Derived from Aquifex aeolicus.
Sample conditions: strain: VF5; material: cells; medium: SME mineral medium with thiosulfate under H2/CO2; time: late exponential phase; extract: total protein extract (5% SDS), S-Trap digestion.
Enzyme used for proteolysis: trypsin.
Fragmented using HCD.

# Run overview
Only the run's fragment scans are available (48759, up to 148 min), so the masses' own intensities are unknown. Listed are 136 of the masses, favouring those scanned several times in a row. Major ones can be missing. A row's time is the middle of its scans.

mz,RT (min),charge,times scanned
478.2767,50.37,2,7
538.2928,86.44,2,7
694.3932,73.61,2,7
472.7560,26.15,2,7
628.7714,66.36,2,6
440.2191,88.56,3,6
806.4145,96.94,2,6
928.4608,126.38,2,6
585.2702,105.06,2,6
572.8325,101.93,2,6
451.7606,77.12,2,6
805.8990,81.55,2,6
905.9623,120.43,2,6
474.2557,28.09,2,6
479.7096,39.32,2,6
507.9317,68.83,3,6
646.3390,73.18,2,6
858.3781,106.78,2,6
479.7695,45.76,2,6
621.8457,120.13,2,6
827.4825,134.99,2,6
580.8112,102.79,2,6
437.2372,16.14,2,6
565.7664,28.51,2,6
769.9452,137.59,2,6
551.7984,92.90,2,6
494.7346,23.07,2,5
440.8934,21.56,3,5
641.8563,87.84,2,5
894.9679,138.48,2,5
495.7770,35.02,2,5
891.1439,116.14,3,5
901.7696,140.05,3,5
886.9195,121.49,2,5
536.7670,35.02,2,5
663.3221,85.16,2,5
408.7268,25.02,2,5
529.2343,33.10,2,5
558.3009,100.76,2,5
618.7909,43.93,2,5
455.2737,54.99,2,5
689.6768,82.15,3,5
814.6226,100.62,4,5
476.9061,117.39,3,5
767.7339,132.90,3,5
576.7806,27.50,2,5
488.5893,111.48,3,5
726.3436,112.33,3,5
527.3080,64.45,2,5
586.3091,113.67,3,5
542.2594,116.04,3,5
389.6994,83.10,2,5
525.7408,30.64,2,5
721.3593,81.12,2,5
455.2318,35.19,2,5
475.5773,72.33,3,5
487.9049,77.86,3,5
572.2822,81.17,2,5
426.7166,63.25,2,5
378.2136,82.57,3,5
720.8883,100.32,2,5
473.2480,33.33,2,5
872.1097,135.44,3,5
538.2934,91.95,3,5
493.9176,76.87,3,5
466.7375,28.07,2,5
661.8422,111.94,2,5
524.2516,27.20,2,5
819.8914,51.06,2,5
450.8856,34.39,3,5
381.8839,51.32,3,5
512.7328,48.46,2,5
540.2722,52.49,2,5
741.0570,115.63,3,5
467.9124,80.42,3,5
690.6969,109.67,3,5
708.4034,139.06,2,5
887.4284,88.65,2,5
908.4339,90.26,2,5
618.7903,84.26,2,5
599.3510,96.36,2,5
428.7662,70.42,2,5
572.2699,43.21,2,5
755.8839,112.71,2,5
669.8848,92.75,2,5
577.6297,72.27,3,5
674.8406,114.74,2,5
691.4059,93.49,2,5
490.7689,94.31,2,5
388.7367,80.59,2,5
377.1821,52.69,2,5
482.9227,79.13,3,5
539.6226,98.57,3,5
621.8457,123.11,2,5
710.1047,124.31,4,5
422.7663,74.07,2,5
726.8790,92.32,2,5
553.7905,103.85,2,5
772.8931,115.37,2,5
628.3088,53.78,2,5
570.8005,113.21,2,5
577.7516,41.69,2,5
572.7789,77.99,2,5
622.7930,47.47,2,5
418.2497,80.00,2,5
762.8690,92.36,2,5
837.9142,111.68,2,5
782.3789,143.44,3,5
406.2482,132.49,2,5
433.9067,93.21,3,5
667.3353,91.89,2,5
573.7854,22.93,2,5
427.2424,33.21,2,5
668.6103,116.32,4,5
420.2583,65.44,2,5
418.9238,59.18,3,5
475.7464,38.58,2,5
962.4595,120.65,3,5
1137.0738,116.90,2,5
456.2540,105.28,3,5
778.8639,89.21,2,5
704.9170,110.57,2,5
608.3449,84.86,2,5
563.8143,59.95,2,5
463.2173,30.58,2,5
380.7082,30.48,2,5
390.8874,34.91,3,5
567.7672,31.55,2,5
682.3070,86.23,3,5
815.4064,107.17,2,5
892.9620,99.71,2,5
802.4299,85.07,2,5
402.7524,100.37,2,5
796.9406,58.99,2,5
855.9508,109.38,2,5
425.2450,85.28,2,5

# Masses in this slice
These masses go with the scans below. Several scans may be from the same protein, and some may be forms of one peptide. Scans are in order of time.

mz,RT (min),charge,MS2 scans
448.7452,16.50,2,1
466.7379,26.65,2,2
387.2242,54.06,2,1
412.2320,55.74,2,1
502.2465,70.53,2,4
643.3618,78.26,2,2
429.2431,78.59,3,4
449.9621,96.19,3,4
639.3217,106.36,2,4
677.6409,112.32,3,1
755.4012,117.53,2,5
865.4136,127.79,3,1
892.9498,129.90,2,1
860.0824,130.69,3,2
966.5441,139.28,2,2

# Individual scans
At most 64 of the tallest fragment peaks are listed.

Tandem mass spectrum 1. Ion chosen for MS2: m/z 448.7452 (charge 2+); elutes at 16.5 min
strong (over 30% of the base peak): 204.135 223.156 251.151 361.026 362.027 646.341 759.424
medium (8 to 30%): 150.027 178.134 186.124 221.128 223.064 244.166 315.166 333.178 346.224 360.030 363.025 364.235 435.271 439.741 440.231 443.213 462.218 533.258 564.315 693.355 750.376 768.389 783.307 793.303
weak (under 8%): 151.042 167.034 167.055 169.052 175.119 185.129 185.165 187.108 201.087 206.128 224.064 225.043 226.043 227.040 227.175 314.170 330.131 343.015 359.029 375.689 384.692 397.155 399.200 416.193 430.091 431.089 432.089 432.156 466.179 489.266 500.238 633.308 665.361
Leading candidate: HLLAEEGK - 0.99
Protein: Homoserine dehydrogenase (thrA, O67677)
Peak identities:
| m/z | ion |
|---|---|
| 251.151 | b2 |
| 646.341 | y6 |
| 223.156 | a2 |
| 204.135 | y2 |
| 759.424 | y7 |
| 533.258 | y5 |
| 315.166 | y3-H2O |
| 346.224 | b3-H2O |
| 333.178 | y3 |
| 564.315 | b5 |
| 440.231 | parent-NH3^2+ |
| 435.271 | b4 |
| 364.235 | b3 |
| 439.741 | parent-H2O^2+ |
| 462.218 | y4 |
| 693.355 | b6 |
| 186.124 | y2-H2O |
| 750.376 | b7 |
| 443.213 | internal LAEE |
| 201.087 | internal AE |
| 330.131 | internal AEE |
| 185.129 | internal LA |
| 314.170 | internal LAE |
| 665.361 | a6 |
| 187.108 | y2-NH3 |
| 375.689 | b7^2+ |
| 227.175 | internal LL |

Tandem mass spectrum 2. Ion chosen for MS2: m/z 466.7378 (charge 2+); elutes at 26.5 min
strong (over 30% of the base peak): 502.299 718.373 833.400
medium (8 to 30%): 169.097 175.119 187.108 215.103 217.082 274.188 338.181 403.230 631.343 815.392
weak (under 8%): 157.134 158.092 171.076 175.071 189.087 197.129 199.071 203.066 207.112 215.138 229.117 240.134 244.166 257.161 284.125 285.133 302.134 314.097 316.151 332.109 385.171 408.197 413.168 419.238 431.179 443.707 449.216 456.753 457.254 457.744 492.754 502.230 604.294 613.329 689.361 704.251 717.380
Leading candidate: VDSEVEVR - 0.99
Protein: Homoserine dehydrogenase (thrA, O67677)
Peak identities:
| m/z | ion |
|---|---|
| 718.373 | y6 |
| 833.400 | y7 |
| 502.299 | y4 |
| 187.108 | a2 |
| 215.103 | b2 |
| 274.188 | y2 |
| 175.119 | y1 |
| 815.392 | y7-H2O |
| 403.230 | y3 |
| 631.343 | y5 |
| 217.082 | internal SE |
| 189.087 | internal SE-CO |
| 158.092 | y1-NH3 |
| 314.097 | internal DSE-H2O |
| 229.117 | internal EV |
| 332.109 | internal DSE |
| 257.161 | y2-NH3 |
| 284.125 | b3-H2O |
| 613.329 | y5-H2O |
| 302.134 | b3 |
| 203.066 | internal DS |
| 413.168 | b4-H2O |
| 408.197 | y7-H2O^2+ |
| 431.179 | b4 |
| 316.151 | internal SEV |
| 175.071 | internal DS-CO |
| 199.071 | internal SE-H2O |

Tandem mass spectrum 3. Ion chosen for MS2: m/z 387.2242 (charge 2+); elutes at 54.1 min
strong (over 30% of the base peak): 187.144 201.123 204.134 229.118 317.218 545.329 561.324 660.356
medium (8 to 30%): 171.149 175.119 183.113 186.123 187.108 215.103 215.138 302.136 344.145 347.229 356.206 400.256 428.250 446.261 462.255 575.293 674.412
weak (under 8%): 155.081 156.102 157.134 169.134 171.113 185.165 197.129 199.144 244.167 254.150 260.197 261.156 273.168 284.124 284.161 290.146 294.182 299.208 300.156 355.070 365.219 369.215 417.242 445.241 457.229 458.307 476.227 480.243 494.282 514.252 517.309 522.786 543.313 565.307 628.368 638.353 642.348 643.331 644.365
Leading candidate: LDVELGK - 0.99
Protein: Homoserine dehydrogenase (thrA, O67677)
Peak identities:
| m/z | ion |
|---|---|
| 660.356 | y6 |
| 545.329 | y5 |
| 317.218 | y3 |
| 204.134 | y2 |
| 229.118 | b2 |
| 201.123 | a2 |
| 344.145 | internal DVE |
| 446.261 | y4 |
| 215.103 | internal DV |
| 428.250 | y4-H2O |
| 187.108 | y2-NH3 |
| 186.123 | y2-H2O |
| 642.348 | y6-H2O |
| 457.229 | b4 |
| 300.156 | internal ELG |
| 643.331 | y6-NH3 |
| 171.113 | internal LG |
| 273.168 | y5^2+ |
| 299.208 | y3-H2O |

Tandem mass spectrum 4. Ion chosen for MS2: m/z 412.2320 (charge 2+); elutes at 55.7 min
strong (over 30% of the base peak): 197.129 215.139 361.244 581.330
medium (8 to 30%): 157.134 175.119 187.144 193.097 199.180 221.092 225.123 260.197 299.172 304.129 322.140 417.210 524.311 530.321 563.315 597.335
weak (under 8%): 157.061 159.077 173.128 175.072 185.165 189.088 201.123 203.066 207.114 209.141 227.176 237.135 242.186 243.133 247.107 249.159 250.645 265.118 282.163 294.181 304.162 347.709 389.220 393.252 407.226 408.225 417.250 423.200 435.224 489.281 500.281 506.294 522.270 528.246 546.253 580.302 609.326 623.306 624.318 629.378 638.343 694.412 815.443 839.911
Leading candidate: ELGYTLK - 0.99
Protein: Homoserine dehydrogenase (thrA, O67677)
Peak identities:
| m/z | ion |
|---|---|
| 581.330 | y5 |
| 361.244 | y3 |
| 215.139 | a2 |
| 193.097 | internal GY-CO |
| 225.123 | b2-H2O |
| 260.197 | y2 |
| 322.140 | internal GYT |
| 304.129 | internal GYT-H2O |
| 524.311 | y4 |
| 221.092 | internal GY |
| 563.315 | y5-H2O |
| 265.118 | internal YT |
| 247.107 | internal YT-H2O |
| 694.412 | y6 |
| 282.163 | y5-H2O^2+ |
| 242.186 | y2-H2O |
| 435.224 | internal LGYT |
| 546.253 | b5-H2O |
| 243.133 | b2 |
| 506.294 | y4-H2O |
| 347.709 | y6^2+ |

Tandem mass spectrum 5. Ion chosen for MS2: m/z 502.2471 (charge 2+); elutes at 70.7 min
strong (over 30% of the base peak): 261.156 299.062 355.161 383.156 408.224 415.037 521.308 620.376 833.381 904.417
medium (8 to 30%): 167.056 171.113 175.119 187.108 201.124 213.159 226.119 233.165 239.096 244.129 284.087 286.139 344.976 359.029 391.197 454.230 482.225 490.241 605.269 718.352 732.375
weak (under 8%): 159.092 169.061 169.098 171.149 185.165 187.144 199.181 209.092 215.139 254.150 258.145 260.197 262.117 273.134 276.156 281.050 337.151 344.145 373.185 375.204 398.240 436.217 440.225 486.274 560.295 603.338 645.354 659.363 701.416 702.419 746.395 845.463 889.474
Leading candidate: VADIDWER - 0.99
Protein: Homoserine dehydrogenase (thrA, O67677)
Peak identities:
| m/z | ion |
|---|---|
| 833.381 | y6 |
| 904.417 | y7 |
| 605.269 | y4 |
| 718.352 | y5 |
| 171.113 | b2 |
| 490.241 | y3 |
| 175.119 | y1 |
| 286.139 | b3 |
| 258.145 | a3 |
| 159.092 | imm(W) |

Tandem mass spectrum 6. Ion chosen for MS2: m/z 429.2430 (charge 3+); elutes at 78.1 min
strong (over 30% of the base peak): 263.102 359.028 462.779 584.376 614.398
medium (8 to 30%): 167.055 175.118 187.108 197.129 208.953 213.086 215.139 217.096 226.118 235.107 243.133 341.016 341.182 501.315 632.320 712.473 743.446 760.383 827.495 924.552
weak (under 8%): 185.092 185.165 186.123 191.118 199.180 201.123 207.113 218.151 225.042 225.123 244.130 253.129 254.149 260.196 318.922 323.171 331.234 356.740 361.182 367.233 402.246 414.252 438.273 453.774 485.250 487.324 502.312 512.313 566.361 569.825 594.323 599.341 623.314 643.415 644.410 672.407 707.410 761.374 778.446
Leading candidate: FDVPDKPGVLAK - 0.99
Protein: Homoserine dehydrogenase (thrA, O67677)
Peak identities:
| m/z | ion |
|---|---|
| 462.779 | y9^2+ |
| 584.376 | y6 |
| 263.102 | b2 |
| 235.107 | a2 |
| 924.552 | y9 |
| 827.495 | y8 |
| 341.182 | internal PDK |
| 712.473 | y7 |
| 218.151 | y2 |
| 367.233 | internal PGVL |
| 453.774 | y9-H2O^2+ |
| 512.313 | y10^2+ |
| 254.149 | internal PGV |
| 356.740 | y7^2+ |
| 438.273 | internal PGVLA |
| 487.324 | y5 |
| 331.234 | y3 |
| 569.825 | y11^2+ |
| 414.252 | y8^2+ |
| 201.123 | y2-NH3 |
| 594.323 | internal PDKPGV |

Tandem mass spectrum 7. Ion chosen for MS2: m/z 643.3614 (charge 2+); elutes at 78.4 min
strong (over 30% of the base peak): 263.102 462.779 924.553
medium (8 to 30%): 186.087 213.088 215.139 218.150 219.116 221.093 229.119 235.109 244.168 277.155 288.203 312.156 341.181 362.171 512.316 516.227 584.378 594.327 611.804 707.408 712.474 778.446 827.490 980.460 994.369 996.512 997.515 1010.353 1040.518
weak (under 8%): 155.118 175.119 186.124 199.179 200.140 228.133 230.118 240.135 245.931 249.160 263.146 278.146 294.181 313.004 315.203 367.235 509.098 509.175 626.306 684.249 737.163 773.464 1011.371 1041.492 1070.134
The same neutral mass as scan 6, in a different charge state and at about the same time. Shared peaks include that scan's b2, y2, y6, y7, y9, y9^2+ and y10^2+.
Leading candidate: FDVPDKPGVLAK - 0.99
Protein: Homoserine dehydrogenase (thrA, O67677)
Peak identities:
| m/z | ion |
|---|---|
| 924.553 | y9 |
| 263.102 | b2 |
| 462.779 | y9^2+ |
| 512.316 | y10^2+ |
| 584.378 | y6 |
| 235.109 | a2 |
| 712.474 | y7 |
| 362.171 | b3 |
| 594.327 | internal PDKPGV |
| 218.150 | y2 |
| 312.156 | internal DVP |
| 213.088 | internal PD |
| 341.181 | internal PDK |
| 200.140 | y2-H2O |
| 367.235 | internal PGVL |

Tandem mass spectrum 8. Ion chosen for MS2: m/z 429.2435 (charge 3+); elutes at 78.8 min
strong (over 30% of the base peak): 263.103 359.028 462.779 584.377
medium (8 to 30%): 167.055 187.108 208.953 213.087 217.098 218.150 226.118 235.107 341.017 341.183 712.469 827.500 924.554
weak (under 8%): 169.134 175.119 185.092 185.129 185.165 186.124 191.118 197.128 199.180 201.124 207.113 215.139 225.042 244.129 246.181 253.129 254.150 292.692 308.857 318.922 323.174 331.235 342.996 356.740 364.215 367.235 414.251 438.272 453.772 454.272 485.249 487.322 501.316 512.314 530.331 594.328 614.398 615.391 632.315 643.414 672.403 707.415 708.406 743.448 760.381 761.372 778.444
The same neutral mass as scan 7, at another charge and at about the same time. Shared peaks include that scan's b2, y2, y6, y7, y9, y9^2+ and y10^2+.
Leading candidate: FDVPDKPGVLAK - 0.99
Protein: Homoserine dehydrogenase (thrA, O67677)
Peak identities:
| m/z | ion |
|---|---|
| 462.779 | y9^2+ |
| 584.377 | y6 |
| 263.103 | b2 |
| 235.107 | a2 |
| 827.500 | y8 |
| 213.087 | internal PD |
| 924.554 | y9 |
| 712.469 | y7 |
| 341.183 | internal PDK |
| 218.150 | y2 |
| 197.128 | internal VP |
| 244.129 | internal DK |
| 254.150 | internal PGV |
| 512.314 | y10^2+ |
| 185.092 | internal PD-CO |
| 454.272 | y9-H2O^2+ 13C |
| 367.235 | internal PGVL |
| 453.772 | y9-H2O^2+ |
| 356.740 | y7^2+ |
| 308.857 | y9^3+ |
| 414.251 | y8^2+ |
| 201.124 | y2-NH3 |
| 594.328 | internal PDKPGV |
| 292.692 | y6^2+ |
| 331.235 | y3 |
| 185.129 | internal LA |
| 438.272 | internal PGVLA |
| 487.322 | y5 |
| 169.134 | internal VP-CO |

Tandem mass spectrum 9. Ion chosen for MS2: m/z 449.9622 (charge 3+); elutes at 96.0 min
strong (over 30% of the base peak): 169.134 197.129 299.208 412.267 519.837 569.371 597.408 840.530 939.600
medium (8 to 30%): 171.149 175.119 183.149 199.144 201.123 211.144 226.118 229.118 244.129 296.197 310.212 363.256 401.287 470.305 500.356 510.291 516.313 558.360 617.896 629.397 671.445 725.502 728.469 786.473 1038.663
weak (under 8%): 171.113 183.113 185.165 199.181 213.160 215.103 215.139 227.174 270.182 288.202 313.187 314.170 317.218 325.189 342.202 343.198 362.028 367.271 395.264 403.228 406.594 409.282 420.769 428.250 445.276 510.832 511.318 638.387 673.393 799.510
Leading candidate: LPVVVDKPVLIR - 0.99
Protein: Homoserine dehydrogenase (thrA, O67677)
Peak identities:
| m/z | ion |
|---|---|
| 597.408 | y5 |
| 169.134 | internal PV-CO |
| 519.837 | y9^2+ |
| 197.129 | internal PV |
| 840.530 | y7 |
| 412.267 | y11^3+ |
| 569.371 | y10^2+ |
| 299.208 | y5^2+ |
| 939.600 | y8 |
| 296.197 | internal PVV |
| 171.149 | internal VV-CO |
| 617.896 | y11^2+ |
| 470.305 | y8^2+ |
| 401.287 | y3 |
| 725.502 | y6 |
| 500.356 | y4 |
| 175.119 | y1 |
| 199.144 | internal VV |
| 183.149 | a2 |
| 211.144 | b2 |
| 1038.663 | y9 |
| 244.129 | internal DK |
| 510.291 | internal PVVVD |
| 310.212 | b3 |
| 363.256 | y6^2+ |
| 395.264 | internal PVVV |
| 420.769 | y7^2+ |
| 638.387 | internal PVVVDK |
| 185.165 | internal VL-CO |
| 288.202 | y2 |
| 227.174 | internal LI |
| 199.181 | internal LI-CO |
| 314.170 | internal VVD |
| 510.832 | y9-H2O^2+ |
| 409.282 | b4 |
| 213.160 | internal VL |
| 343.198 | internal VDK |
| 215.103 | internal VD |

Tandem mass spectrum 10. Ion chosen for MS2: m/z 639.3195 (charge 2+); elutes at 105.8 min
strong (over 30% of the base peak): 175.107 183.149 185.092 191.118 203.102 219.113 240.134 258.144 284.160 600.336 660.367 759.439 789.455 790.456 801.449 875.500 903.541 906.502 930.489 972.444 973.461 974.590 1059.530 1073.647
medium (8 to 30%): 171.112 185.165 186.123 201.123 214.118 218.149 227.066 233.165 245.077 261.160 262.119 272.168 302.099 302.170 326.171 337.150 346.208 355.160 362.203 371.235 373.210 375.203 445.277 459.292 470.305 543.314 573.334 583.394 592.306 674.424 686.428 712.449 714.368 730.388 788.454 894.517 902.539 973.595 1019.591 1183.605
Leading candidate: AFEEDIQNALK - 0.98
Protein: Homoserine dehydrogenase (thrA, O67677)
Peak identities:
| m/z | ion |
|---|---|
| 191.118 | a2 |
| 1059.530 | y9 |
| 930.489 | y8 |
| 219.113 | b2 |
| 801.449 | y7 |
| 573.334 | y5 |
| 445.277 | y4 |
Probably co-isolated: IFNVAGQPIDEQGPVEAK (3+), giving y2 218.149, b2 261.160, b3 375.203, y5 543.314, y6 600.336, b7 730.388

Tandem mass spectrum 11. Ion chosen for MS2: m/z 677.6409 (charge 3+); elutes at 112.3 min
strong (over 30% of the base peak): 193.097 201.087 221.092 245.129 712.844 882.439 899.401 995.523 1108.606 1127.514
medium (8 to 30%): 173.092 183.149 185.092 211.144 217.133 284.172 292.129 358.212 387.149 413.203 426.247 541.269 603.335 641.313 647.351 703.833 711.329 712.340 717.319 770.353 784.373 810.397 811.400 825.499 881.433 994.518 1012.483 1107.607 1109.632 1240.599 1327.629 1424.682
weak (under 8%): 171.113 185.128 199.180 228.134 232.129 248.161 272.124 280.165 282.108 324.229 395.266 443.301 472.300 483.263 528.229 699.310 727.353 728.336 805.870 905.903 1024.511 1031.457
Leading candidate: GYAEADPSLDIDGWDAAHK - 0.99
Protein: Homoserine dehydrogenase (thrA, O67677)
Peak identities:
| m/z | ion |
|---|---|
| 193.097 | a2 |
| 712.844 | y13^2+ |
| 221.092 | b2 |
| 899.401 | y8 |
| 1127.514 | y10 |
| 201.087 | internal AE |
| 784.373 | y7 |
| 413.203 | internal DPSL |
| 1012.483 | y9 |
| 292.129 | b3 |
| 1424.682 | y13 |
| 173.092 | internal AE-CO |
| 1240.599 | y11 |
| 284.172 | y2 |
| 541.269 | y5 |
| 641.313 | internal PSLDID |
| 1327.629 | y12 |
| 185.092 | internal PS |
| 426.247 | y4 |
| 703.833 | y13-H2O^2+ |
| 387.149 | internal AEAD |
| 770.353 | y14^2+ |
| 272.124 | internal AEA |
| 805.870 | y15^2+ |
| 727.353 | y6 |
Probably co-isolated: FPIIAVNDAYTK (2+), giving b2 245.129, y2 248.161, b3 358.212, y6 711.329, y7 810.397, y8 881.433, y9 994.518, y10 1107.607

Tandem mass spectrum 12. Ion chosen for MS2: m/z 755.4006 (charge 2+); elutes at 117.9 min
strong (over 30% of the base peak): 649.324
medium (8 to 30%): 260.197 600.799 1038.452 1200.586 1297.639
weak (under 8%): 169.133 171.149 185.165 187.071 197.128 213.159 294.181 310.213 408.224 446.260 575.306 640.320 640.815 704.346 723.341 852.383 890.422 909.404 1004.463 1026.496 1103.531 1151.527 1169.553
Leading candidate: VLPPVNWEEGELK - 0.99
Protein: Homoserine dehydrogenase (thrA, O67677)
Peak identities:
| m/z | ion |
|---|---|
| 649.324 | y11^2+ |
| 1297.639 | y11 |
| 1200.586 | y10 |
| 600.799 | y10^2+ |
| 260.197 | y2 |
| 185.165 | a2 |
| 1004.463 | y8 |
| 213.159 | b2 |
| 1103.531 | y9 |
| 890.422 | y7 |
| 446.260 | y4 |
| 723.341 | internal PPVNWE |
| 640.815 | y11-NH3^2+ |
| 169.133 | internal PV-CO |
| 294.181 | internal PPV |
| 408.224 | internal PPVN |
| 575.306 | y5 |
| 640.320 | y11-H2O^2+ |
| 197.128 | internal PV |
| 704.346 | y6 |
| 187.071 | internal EG |
| 310.213 | b3 |

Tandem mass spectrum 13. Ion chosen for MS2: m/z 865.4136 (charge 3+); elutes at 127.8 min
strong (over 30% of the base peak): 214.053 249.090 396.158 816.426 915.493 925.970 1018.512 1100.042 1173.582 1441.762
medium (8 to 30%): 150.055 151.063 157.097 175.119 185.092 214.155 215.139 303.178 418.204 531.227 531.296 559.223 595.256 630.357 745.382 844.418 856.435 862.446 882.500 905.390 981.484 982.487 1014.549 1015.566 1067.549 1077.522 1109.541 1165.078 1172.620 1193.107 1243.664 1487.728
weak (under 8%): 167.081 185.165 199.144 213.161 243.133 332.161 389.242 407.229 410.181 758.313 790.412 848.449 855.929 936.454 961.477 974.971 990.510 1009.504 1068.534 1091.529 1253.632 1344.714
Leading candidate: TM[Oxidation]FYGQGAGSHPTASAVVADVIDAGR - 0.99
Protein: Homoserine dehydrogenase (thrA, O67677)
Peak identities:
| m/z | ion |
|---|---|
| 249.090 | b2 |
| 1173.582 | y24^2+ |
| 1441.762 | y15 |
| 1018.512 | y22^2+ |
| 1100.042 | y23^2+ |
| 915.493 | y9 |
| 396.158 | b3 |
| 816.426 | y8 |
| 925.970 | y20^2+ |
| 303.178 | y3 |
| 745.382 | y7 |
| 630.357 | y6 |
| 185.092 | b2-CH4SO |
| 1014.549 | y10 |
| 1172.620 | y12 |
| 175.119 | y1 |
| 531.227 | a4 |
| 981.484 | y21-NH3^2+ |
| 1243.664 | y13 |
| 418.204 | y4 |
| 559.223 | b4 |
| 199.144 | internal VV |
| 185.165 | internal VI-CO |
| 1091.529 | y23-NH3^2+ |
| 213.161 | internal VI |
| 1009.504 | y22-H2O^2+ |
| 1344.714 | y14 |
| 332.161 | b3-CH4SO |

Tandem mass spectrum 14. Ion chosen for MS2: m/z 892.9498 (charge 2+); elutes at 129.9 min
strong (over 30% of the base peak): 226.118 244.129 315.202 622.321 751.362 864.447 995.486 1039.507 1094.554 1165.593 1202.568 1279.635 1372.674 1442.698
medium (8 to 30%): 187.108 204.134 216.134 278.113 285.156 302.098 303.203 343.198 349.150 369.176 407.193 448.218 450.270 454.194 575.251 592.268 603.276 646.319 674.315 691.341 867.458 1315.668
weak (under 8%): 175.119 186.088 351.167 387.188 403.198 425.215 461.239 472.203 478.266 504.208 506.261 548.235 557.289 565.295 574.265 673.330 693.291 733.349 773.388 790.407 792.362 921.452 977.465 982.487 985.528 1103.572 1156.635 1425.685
Leading candidate: VSGVYNAVMIEGDFVGK - 0.99
Protein: Homoserine dehydrogenase (thrA, O67677)
Peak identities:
| m/z | ion |
|---|---|
| 995.486 | y9 |
| 1094.554 | y10 |
| 1442.698 | y13 |
| 315.202 | a4 |
| 244.129 | b3 |
| 864.447 | y8 |
| 1279.635 | y12 |
| 751.362 | y7 |
| 226.118 | b3-H2O |
| 1165.593 | y11 |
| 622.321 | y6 |
| 204.134 | y2 |
| 343.198 | b4 |
| 674.315 | b7-NH3 |
| 691.341 | b7 |
| 603.276 | b6-NH3 |
| 450.270 | y4 |
| 303.203 | y3 |
| 407.193 | internal SGVY |
| 187.108 | b2 |
| 302.098 | internal EGD |
| 278.113 | internal YN |
| 349.150 | internal YNA |
| 285.156 | internal NAV |
| 448.218 | internal VYNA |
| 216.134 | a3 |
| 478.266 | a5 |
| 733.349 | y7-H2O |
| 506.261 | b5 |
| 790.407 | b8 |
| 565.295 | y5 |
| 673.330 | b7-H2O |
| 773.388 | b8-NH3 |
| 921.452 | b9 |
| 186.088 | internal NA |

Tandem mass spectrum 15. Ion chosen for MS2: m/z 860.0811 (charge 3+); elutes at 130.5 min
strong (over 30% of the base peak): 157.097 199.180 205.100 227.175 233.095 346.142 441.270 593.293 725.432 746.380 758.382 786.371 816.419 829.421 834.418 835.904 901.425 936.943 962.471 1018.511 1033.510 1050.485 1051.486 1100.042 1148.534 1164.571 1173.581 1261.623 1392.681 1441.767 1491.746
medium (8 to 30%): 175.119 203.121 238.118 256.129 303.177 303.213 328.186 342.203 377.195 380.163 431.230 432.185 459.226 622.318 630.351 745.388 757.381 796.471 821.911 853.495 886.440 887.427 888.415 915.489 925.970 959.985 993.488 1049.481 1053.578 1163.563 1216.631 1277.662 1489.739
Relative to scan 13, this peptide measures about 16.00 Da lighter. Shared peaks include that scan's y7, y8, y9, y15, y20^2+, y22^2+, y23^2+ and y24^2+. Shifted by that mass: scan 13's b2 to 233.095, b3 to 380.163.
Leading candidate: TMFYGQGAGSHPTASAVVADVIDAGR - 0.90
Protein: Homoserine dehydrogenase (thrA, O67677)
Peak identities:
| m/z | ion |
|---|---|
| 1018.511 | y22^2+ |
| 233.095 | b2 |
| 205.100 | a2 |
| 1173.581 | y24^2+ |
| 1441.767 | y15 |
| 1164.571 | y24-H2O^2+ |
| 816.419 | y8 |
| 1100.042 | y23^2+ |
| 915.489 | y9 |
| 380.163 | b3 |
| 175.119 | y1 |
| 630.351 | y6 |
| 303.177 | y3 |
| 925.970 | y20^2+ |
| 745.388 | y7 |
| 328.186 | internal DVI |

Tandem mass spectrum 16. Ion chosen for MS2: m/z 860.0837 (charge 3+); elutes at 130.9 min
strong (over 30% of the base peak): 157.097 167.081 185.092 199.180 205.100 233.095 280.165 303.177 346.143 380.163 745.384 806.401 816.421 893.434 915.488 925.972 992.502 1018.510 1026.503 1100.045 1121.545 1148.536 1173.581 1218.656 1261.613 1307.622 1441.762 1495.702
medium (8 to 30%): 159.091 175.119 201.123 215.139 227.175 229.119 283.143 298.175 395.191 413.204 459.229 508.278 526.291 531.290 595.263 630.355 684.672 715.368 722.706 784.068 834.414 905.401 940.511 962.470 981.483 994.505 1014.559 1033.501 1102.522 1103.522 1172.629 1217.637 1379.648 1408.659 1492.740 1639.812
The same precursor as scan 15 and at about the same time. Recurring here: scan 15's y7, y8, y9, y15, y20^2+, y22^2+, y23^2+ and y24^2+.
Leading candidate: TMFYGQGAGSHPTASAVVADVIDAGR - 0.99
Protein: Homoserine dehydrogenase (thrA, O67677)
Peak identities:
| m/z | ion |
|---|---|
| 205.100 | a2 |
| 1018.510 | y22^2+ |
| 233.095 | b2 |
| 1173.581 | y24^2+ |
| 1441.762 | y15 |
| 1100.045 | y23^2+ |
| 816.421 | y8 |
| 380.163 | b3 |
| 915.488 | y9 |
| 303.177 | y3 |
| 925.972 | y20^2+ |
| 745.384 | y7 |
| 630.355 | y6 |
| 1014.559 | y10 |
| 175.119 | y1 |
| 981.483 | y21-NH3^2+ |
| 531.290 | y5 |
| 1172.629 | y12 |

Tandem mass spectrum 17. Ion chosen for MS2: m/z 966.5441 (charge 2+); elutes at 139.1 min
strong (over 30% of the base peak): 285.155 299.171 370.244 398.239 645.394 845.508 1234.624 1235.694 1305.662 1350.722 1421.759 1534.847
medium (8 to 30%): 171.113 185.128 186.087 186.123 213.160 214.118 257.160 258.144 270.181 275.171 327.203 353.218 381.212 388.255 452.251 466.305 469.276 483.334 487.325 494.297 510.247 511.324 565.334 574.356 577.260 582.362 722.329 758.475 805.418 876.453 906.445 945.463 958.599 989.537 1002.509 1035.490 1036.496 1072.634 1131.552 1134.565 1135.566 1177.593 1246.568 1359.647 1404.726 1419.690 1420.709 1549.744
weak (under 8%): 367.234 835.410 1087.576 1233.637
Leading candidate: IANVLADYNISIASVLQK - 0.99
Protein: Homoserine dehydrogenase (thrA, O67677)
Peak identities:
| m/z | ion |
|---|---|
| 1421.759 | y13 |
| 299.171 | b3 |
| 398.239 | b4 |
| 845.508 | y8 |
| 1534.847 | y14 |
| 370.244 | y3-H2O |
| 1350.722 | y12 |
| 645.394 | y6 |
| 285.155 | internal ANV |
| 1235.694 | y11 |
| 1072.634 | y10 |
| 1404.726 | y13-NH3 |
| 574.356 | y5 |
| 186.123 | internal NV-CO |
| 388.255 | y3 |
| 185.128 | b2 |
| 511.324 | b5 |
| 958.599 | y9 |
| 214.118 | internal NV |
| 327.203 | internal NVL |
| 758.475 | y7 |
| 186.087 | internal AN |
| 381.212 | b4-NH3 |
| 275.171 | y2 |
| 258.144 | y2-NH3 |
| 487.325 | y4 |
| 494.297 | b5-NH3 |
| 582.362 | b6 |
| 257.160 | y2-H2O |
| 213.160 | internal VL |
| 565.334 | b6-NH3 |
| 1087.576 | b10 |

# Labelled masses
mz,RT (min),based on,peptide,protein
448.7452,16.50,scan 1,HLLAEEGK,thrA
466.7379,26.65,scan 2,VDSEVEVR,thrA
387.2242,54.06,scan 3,LDVELGK,thrA
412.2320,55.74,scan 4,ELGYTLK,thrA
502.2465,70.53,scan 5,VADIDWER,thrA
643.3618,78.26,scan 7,FDVPDKPGVLAK,thrA
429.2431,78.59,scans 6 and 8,FDVPDKPGVLAK,thrA
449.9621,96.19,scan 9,LPVVVDKPVLIR,thrA
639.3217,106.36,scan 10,AFEEDIQNALK,thrA
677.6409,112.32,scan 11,GYAEADPSLDIDGWDAAHK,thrA
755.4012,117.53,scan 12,VLPPVNWEEGELK,thrA
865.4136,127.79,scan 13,TM[Oxidation]FYGQGAGSHPTASAVVADVIDAGR,thrA
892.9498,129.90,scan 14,VSGVYNAVMIEGDFVGK,thrA
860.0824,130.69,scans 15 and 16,TMFYGQGAGSHPTASAVVADVIDAGR,thrA
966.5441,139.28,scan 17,IANVLADYNISIASVLQK,thrA

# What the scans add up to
- Scans 1, 2, 3, 4, 5, 6, 7, 8, 9, 10, 11, 12, 13, 14, 15, 16 and 17: 13 peptides of Homoserine dehydrogenase (thrA, O67677). These scans cover residues 42-49, 104-111, 185-203, 232-245, 253-260, 275-317, 325-337, 350-379, 403-413 and 418-429 of its 435 residues.